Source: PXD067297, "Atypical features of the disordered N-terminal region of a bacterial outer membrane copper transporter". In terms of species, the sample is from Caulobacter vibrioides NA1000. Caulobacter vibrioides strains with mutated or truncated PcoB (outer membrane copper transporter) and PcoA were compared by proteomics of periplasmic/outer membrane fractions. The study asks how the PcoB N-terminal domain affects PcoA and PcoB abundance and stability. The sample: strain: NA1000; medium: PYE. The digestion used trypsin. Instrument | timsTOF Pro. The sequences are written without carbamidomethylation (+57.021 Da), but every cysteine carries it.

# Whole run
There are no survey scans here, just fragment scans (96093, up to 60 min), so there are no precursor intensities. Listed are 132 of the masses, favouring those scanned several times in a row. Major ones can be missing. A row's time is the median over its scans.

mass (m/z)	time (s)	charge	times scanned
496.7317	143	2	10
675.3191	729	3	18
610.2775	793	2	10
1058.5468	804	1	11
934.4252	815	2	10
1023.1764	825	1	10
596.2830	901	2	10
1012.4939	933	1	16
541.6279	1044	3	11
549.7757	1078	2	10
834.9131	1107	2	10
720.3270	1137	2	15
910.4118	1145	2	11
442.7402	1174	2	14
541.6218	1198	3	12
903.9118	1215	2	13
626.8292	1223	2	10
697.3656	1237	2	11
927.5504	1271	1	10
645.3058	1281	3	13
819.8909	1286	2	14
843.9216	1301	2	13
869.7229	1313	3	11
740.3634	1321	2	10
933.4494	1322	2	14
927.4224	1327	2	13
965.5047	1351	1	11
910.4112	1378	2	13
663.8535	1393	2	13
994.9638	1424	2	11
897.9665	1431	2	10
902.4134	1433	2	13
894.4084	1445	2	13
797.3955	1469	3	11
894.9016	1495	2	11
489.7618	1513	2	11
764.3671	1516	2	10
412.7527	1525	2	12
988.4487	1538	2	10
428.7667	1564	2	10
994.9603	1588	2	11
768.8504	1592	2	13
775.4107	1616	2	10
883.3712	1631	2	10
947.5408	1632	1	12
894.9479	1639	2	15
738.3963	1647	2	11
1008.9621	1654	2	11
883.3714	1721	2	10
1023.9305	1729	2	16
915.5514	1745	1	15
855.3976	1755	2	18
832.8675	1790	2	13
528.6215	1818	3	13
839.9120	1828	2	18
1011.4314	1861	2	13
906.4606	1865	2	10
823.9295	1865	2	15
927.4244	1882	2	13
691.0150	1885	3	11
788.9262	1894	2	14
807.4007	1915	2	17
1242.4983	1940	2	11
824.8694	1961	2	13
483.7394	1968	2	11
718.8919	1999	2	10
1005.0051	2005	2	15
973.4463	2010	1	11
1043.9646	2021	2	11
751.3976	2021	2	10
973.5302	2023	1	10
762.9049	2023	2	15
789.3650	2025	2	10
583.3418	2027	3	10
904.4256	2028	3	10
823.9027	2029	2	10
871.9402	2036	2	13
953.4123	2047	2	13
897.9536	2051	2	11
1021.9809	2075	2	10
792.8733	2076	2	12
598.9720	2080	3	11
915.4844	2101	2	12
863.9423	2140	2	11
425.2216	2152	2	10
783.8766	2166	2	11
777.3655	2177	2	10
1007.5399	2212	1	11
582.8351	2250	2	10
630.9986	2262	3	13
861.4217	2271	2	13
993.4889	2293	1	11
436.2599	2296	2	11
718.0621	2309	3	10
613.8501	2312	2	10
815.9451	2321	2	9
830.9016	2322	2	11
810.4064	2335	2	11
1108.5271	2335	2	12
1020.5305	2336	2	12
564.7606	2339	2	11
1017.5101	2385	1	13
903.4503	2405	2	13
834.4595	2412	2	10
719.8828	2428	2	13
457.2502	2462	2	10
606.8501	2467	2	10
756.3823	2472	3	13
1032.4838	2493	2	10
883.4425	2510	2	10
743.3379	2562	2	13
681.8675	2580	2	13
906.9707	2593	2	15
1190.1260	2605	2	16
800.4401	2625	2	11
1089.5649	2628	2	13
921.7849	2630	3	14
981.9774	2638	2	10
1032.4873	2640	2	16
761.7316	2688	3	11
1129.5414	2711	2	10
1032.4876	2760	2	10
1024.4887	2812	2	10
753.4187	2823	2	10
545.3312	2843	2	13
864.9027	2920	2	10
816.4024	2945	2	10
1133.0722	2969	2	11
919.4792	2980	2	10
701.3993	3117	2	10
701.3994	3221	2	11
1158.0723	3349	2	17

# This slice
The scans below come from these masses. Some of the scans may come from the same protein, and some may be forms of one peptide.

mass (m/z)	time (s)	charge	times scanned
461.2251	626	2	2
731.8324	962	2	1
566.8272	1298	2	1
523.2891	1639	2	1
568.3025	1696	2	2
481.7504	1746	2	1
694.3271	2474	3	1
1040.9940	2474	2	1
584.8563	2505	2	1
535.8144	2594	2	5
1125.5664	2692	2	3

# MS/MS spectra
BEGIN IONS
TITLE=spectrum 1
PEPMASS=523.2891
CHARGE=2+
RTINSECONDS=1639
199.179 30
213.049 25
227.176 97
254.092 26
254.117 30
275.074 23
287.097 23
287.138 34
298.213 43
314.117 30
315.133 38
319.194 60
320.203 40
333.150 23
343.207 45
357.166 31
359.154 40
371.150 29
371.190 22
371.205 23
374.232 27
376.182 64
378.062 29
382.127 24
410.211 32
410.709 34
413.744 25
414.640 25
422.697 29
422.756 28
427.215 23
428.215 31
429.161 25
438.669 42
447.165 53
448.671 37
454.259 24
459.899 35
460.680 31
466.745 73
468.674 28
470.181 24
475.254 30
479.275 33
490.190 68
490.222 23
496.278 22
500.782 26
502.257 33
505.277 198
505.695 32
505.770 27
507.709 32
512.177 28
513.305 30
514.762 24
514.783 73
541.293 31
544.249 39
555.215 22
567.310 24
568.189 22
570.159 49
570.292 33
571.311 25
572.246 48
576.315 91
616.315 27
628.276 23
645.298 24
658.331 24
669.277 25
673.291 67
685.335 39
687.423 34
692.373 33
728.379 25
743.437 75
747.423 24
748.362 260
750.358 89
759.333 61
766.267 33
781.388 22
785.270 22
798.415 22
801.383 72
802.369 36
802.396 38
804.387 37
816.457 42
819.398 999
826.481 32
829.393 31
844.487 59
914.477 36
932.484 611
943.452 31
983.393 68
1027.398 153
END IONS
Candidates: {"ILANEWATK": "confident, 99%"}
Peak assignments: 199.18 = a2, 227.18 = b2, 298.21 = b3, 315.13 = int. ANE, 428.22 = int. LANE, 466.75 = y8(2+), 505.28 = y4, 513.31 = a5, 541.29 = b5, 616.32 = y5-H2O, 748.36 = y6, 781.39 = b7-NH3, 798.42 = b7, 801.38 = y7-H2O, 802.37 = y7-NH3, 819.40 = y7, 914.48 = y8-H2O, 932.48 = y8

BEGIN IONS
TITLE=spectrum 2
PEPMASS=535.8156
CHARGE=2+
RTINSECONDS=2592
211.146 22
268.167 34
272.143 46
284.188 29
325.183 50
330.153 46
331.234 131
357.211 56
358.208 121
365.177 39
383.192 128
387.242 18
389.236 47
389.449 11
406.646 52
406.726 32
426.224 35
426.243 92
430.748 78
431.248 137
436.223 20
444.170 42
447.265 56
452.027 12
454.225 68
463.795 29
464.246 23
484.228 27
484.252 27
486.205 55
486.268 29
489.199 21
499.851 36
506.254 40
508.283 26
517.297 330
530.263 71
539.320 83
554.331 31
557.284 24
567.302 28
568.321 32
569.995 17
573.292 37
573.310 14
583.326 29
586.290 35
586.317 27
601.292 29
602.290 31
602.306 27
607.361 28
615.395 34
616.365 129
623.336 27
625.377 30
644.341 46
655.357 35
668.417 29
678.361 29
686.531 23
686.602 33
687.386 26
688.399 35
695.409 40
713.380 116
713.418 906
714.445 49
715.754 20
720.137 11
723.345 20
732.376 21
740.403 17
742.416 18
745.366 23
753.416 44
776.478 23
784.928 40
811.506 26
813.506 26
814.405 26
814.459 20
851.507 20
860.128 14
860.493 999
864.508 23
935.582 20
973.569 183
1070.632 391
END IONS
Candidates: {"PIFPVADALK": "confident, 99%"}
Peak assignments: 211.15 = b2, 268.17 = int. PVA, 331.23 = y3, 357.21 = y7(2+), 358.21 = b3, 383.19 = int. PVAD, 430.75 = y8(2+), 517.30 = y5, 554.33 = b5, 607.36 = b6-H2O, 616.37 = y6, 625.38 = b6, 695.41 = y7-H2O, 713.42 = y7, 740.40 = b7, 860.49 = y8, 973.57 = y9

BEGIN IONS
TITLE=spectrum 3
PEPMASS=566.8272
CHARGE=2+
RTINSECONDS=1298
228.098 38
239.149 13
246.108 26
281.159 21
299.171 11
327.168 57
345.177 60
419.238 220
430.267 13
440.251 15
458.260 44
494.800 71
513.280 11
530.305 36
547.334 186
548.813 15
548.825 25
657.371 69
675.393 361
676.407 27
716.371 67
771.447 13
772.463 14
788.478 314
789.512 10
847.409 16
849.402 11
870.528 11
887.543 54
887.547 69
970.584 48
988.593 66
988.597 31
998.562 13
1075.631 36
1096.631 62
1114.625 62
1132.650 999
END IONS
Candidates: {"GSTVLQKPFR": "confident, 99%"}
Peak assignments: 228.10 = b3-H2O, 246.11 = b3, 327.17 = b4-H2O, 345.18 = b4, 419.24 = y3, 430.27 = a5, 440.25 = b5-H2O, 458.26 = b5, 494.80 = y8(2+), 530.31 = y4-NH3, 547.33 = y4, 675.39 = y5, 771.45 = y6-NH3, 788.48 = y6, 887.55 = y7, 970.58 = y8-H2O, 988.59 = y8, 1075.63 = y9, 1132.65 = precursor

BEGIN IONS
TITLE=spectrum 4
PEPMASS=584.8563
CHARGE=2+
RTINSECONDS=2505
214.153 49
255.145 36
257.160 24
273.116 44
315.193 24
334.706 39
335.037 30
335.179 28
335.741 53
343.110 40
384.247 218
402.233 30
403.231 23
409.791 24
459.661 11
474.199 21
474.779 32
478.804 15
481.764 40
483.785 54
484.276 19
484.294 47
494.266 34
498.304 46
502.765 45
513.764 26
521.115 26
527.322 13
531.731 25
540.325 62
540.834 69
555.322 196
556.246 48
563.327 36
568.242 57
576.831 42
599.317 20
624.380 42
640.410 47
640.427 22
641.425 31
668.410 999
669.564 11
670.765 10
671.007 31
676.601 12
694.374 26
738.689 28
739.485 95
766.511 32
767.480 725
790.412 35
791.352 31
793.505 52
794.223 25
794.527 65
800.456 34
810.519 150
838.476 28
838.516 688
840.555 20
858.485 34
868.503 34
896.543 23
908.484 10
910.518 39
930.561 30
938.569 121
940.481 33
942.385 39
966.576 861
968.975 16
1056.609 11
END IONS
Candidates: {"RVLEGLVAQIA": "confident, 99%"}
Peak assignments: 334.71 = b6(2+), 384.25 = b7(2+), 402.23 = y4, 474.78 = b9-H2O(2+), 483.79 = b9(2+), 484.28 = y5-NH3, 498.30 = b4, 540.33 = b10(2+), 555.32 = b5, 640.41 = a6, 668.41 = b6, 739.49 = a7, 767.48 = b7, 800.46 = y8, 810.52 = a8, 838.52 = b8, 966.58 = b9

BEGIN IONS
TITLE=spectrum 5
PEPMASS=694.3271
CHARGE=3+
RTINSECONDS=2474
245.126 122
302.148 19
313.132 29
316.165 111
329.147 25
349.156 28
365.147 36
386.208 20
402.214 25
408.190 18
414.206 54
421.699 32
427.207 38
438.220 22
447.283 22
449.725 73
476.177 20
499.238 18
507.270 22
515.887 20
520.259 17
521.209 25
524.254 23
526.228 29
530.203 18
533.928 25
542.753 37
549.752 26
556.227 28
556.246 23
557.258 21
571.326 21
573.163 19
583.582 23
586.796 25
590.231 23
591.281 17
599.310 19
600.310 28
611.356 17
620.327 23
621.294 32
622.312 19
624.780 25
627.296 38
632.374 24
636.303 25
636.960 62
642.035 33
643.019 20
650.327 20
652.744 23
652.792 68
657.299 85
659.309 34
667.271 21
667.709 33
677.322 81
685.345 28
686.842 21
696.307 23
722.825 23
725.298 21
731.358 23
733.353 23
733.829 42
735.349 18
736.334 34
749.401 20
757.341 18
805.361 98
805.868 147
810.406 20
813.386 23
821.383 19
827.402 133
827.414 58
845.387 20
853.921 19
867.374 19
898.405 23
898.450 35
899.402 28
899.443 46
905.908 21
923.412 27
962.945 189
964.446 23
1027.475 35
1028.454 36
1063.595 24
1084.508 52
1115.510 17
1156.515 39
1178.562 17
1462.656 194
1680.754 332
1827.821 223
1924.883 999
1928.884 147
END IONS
Candidates: {"GVPFAFASGYGEAGLTEDHR": "confident, 99%"}
Peak assignments: 245.13 = int. PF, 316.17 = int. PFA, 329.15 = y5(2+), 365.15 = int. SGYG, 414.21 = y7(2+), 427.21 = y3, 449.73 = y8(2+), 542.75 = y10(2+), 556.25 = y4, 652.79 = y12(2+), 657.30 = y5, 696.31 = y13(2+), 722.83 = y14-H2O(2+), 805.36 = y15(2+), 805.87 = y15(2+)+i, 827.40 = y7, 898.45 = y8, 905.91 = y17-NH3(2+), 962.95 = y18(2+), 1027.48 = y9, 1084.51 = y10, 1462.66 = y14, 1680.75 = y16, 1827.82 = y17, 1924.88 = y18

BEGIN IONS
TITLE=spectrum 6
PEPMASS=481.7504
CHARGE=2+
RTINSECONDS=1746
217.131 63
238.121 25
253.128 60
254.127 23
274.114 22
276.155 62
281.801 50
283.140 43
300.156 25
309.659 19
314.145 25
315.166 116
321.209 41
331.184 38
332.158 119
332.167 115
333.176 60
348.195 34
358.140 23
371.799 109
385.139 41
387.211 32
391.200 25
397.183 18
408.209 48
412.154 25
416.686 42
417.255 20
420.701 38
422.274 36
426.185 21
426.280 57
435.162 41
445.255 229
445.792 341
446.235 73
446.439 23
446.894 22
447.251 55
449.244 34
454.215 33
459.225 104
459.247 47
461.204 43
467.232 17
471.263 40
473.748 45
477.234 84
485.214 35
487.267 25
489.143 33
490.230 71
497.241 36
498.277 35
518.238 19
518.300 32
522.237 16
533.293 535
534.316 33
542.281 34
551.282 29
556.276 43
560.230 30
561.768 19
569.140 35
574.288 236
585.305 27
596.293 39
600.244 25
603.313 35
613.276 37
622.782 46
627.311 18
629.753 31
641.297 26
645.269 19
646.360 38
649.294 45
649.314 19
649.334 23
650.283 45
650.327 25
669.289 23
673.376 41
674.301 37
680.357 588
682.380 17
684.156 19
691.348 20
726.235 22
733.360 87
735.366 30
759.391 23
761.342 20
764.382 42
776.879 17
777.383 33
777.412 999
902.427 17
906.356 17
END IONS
Candidates: {"ANPFSLEGK": "confident, 98%"}
Peak assignments: 283.14 = b3, 300.16 = int. LEG, 315.17 = y3-H2O, 332.16 = int. PFS, 332.17 = y6-NH3(2+), 333.18 = y3, 446.24 = y8(2+), 477.23 = int. FSLE, 533.29 = y5, 574.29 = int. PFSLE, 680.36 = y6, 777.41 = y7

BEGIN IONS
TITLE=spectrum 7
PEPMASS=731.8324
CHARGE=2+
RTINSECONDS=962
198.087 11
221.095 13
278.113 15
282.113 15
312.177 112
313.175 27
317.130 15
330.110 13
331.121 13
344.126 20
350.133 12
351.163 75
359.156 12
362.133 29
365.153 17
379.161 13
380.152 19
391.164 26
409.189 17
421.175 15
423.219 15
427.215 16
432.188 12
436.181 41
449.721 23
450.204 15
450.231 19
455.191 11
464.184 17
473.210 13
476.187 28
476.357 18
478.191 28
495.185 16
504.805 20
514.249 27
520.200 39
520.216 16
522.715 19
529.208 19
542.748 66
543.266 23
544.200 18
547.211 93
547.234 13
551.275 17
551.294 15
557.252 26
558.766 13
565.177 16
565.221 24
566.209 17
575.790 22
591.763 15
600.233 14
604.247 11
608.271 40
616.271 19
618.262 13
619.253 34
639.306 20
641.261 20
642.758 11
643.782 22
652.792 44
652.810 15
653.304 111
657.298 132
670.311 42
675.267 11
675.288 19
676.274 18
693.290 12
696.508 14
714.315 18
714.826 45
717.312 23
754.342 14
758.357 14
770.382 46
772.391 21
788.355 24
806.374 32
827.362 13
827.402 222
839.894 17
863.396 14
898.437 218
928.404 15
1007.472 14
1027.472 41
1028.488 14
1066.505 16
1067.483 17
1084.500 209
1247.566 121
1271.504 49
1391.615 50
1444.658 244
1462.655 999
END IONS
Compared with scan 5, the neutral mass is about 618.31 Da lighter. Shared peaks include scan 5's y5, y7, y8, y8(2+), y9, y10, y10(2+) and y12(2+).
Candidates: {"ASGYGEAGLTEDHR": "confident, 99%"}
Peak assignments: 198.09 = b3-H2O, 278.11 = int. GYG, 312.18 = y2, 350.13 = int. YGE, 351.16 = a4, 379.16 = b4, 409.19 = y3-H2O, 436.18 = b5, 449.72 = y8(2+), 514.25 = y9(2+), 542.75 = y10(2+), 547.21 = b6-H2O, 565.22 = b6, 618.26 = b7-H2O, 643.78 = y12-H2O(2+), 652.79 = y12(2+), 657.30 = y5, 675.27 = b8-H2O, 693.29 = b8, 770.38 = y6, 788.36 = b9-H2O, 806.37 = b9, 827.40 = y7, 898.44 = y8, 1027.47 = y9, 1066.51 = y10-H2O, 1067.48 = y10-NH3, 1084.50 = y10, 1247.57 = y11, 1391.62 = y13, 1462.66 = precursor

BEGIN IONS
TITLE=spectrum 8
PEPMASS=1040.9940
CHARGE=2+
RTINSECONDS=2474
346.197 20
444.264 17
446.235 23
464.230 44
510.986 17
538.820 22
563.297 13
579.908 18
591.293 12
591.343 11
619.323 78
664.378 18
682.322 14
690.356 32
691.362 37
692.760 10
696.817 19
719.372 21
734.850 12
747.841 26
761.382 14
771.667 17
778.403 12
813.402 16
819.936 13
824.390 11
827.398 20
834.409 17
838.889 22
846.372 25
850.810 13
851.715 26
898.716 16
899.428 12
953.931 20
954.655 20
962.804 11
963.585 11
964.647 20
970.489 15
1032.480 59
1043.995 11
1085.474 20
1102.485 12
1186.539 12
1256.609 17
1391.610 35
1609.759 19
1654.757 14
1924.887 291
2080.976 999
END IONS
Candidates: {"GVPFAFASGYGEAGLTEDHR": "probable, 90%"}
Peak assignments: 619.32 = b6, 690.36 = b7, 827.40 = y7, 834.41 = b9, 953.93 = b19(2+), 1032.48 = precursor-NH3(2+), 1391.61 = y13, 1654.76 = b17, 1924.89 = y18, 2080.98 = precursor

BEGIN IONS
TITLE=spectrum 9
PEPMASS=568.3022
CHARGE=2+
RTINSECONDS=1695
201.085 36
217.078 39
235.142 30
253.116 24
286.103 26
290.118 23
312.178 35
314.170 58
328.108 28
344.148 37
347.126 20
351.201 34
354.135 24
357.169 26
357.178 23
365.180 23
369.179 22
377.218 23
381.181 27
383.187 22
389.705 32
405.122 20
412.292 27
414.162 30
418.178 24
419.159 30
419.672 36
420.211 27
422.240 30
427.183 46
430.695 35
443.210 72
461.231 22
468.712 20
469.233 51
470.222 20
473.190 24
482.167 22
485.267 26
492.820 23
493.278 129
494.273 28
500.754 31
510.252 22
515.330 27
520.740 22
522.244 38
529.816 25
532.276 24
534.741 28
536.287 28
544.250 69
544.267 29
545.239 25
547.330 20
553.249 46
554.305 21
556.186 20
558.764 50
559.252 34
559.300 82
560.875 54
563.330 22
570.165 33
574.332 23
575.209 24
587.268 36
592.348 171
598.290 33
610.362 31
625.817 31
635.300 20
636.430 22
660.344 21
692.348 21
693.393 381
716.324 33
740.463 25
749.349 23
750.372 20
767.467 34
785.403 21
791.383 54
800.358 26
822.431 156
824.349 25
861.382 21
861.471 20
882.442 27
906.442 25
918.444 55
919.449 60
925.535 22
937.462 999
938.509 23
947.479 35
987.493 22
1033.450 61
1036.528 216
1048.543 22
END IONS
Candidates: {"VVDETVAAFGK": "confident, 99%"}
Peak assignments: 314.17 = b3, 344.15 = int. VDE, 351.20 = y3, 422.24 = y4, 443.21 = b4, 469.23 = y9(2+), 493.28 = y5, 510.25 = y10-NH3(2+), 544.27 = b5, 559.30 = precursor-H2O(2+), 592.35 = y6, 693.39 = y7, 785.40 = b8, 822.43 = y8, 919.45 = y9-H2O, 937.46 = y9, 1036.53 = y10

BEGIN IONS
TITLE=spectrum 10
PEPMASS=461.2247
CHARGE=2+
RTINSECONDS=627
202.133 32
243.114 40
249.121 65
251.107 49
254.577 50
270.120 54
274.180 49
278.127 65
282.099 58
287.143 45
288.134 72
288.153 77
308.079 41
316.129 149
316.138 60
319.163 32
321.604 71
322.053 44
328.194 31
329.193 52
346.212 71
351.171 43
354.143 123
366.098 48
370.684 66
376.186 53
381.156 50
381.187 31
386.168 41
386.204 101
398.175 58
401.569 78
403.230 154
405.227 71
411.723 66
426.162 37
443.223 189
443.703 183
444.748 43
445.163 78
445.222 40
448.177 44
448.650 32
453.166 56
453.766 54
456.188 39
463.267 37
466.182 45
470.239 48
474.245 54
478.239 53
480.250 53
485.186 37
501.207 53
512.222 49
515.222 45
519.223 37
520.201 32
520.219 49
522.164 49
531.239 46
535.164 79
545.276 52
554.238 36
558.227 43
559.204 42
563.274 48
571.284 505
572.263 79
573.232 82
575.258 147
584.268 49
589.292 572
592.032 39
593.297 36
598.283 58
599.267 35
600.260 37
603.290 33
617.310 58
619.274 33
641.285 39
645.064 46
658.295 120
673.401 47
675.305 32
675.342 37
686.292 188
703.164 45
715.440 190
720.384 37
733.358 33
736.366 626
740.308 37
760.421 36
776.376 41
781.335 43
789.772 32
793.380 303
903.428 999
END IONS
Candidates: {"QGFEGGQAK": "confident, 99%"}
Peak assignments: 316.13 = b3-NH3, 346.21 = y3, 386.20 = y4-NH3, 403.23 = y4, 443.22 = y5-NH3, 445.16 = b4-NH3, 501.21 = b5-H2O, 519.22 = b5, 558.23 = b6-H2O, 559.20 = b6-NH3, 571.28 = y6-H2O, 572.26 = y6-NH3, 589.29 = y6, 686.29 = b7-H2O, 736.37 = y7, 793.38 = y8

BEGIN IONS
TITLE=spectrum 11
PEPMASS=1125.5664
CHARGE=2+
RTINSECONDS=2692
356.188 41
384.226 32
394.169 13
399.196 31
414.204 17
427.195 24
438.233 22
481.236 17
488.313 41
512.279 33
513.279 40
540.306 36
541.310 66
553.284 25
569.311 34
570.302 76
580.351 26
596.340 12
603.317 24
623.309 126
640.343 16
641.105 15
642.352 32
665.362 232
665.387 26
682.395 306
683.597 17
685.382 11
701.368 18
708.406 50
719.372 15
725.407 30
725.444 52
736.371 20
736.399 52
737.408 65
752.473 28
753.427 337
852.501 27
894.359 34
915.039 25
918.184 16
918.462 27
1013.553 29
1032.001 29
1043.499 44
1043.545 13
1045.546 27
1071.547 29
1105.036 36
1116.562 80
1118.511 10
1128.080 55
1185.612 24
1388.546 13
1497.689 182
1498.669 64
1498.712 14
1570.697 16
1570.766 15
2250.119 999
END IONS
Candidates: {"GINVNAIAPGYFDTNNTEALR": "probable, 90%"}
Peak assignments: 384.23 = b4, 481.24 = b5-NH3, 541.31 = a6, 569.31 = b6, 665.36 = b7-NH3, 682.40 = b7, 736.40 = b8-NH3, 753.43 = b8, 918.46 = y8, 1032.00 = y19-NH3(2+), 1116.56 = precursor-H2O(2+), 1497.69 = y13, 2250.12 = precursor

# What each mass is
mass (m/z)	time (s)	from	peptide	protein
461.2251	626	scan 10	QGFEGGQAK	2-dehydro-3-deoxy-D-gluconate 5-dehydrogenase (A0A0H3C8A2)
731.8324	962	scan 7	ASGYGEAGLTEDHR	mrrA
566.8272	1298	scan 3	GSTVLQKPFR	mrrA
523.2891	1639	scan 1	ILANEWATK	2-dehydro-3-deoxy-D-gluconate 5-dehydrogenase (A0A0H3C8A2)
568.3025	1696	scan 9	VVDETVAAFGK	2-dehydro-3-deoxy-D-gluconate 5-dehydrogenase (A0A0H3C8A2)
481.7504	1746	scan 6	ANPFSLEGK	2-dehydro-3-deoxy-D-gluconate 5-dehydrogenase (A0A0H3C8A2)
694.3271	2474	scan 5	GVPFAFASGYGEAGLTEDHR	mrrA
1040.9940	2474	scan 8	GVPFAFASGYGEAGLTEDHR	mrrA
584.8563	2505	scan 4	RVLEGLVAQIA	mrrA
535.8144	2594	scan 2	PIFPVADALK	mrrA
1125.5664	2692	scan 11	GINVNAIAPGYFDTNNTEALR	2-dehydro-3-deoxy-D-gluconate 5-dehydrogenase (A0A0H3C8A2)

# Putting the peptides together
- Scans 1, 6, 9, 10 and 11: 5 peptides of 2-dehydro-3-deoxy-D-gluconate 5-dehydrogenase (CCNA_01559, A0A0H3C8A2). These scans cover residues 2-10, 74-84, 133-141 and 173-202 of its 255 residues.
- Scans 2, 3, 4, 5, 7 and 8: 5 peptides of Single domain receiver protein MrrA (mrrA, A0A0H3CCE3). These scans cover residues 65-74, 77-106 and 112-122 of its 122 residues.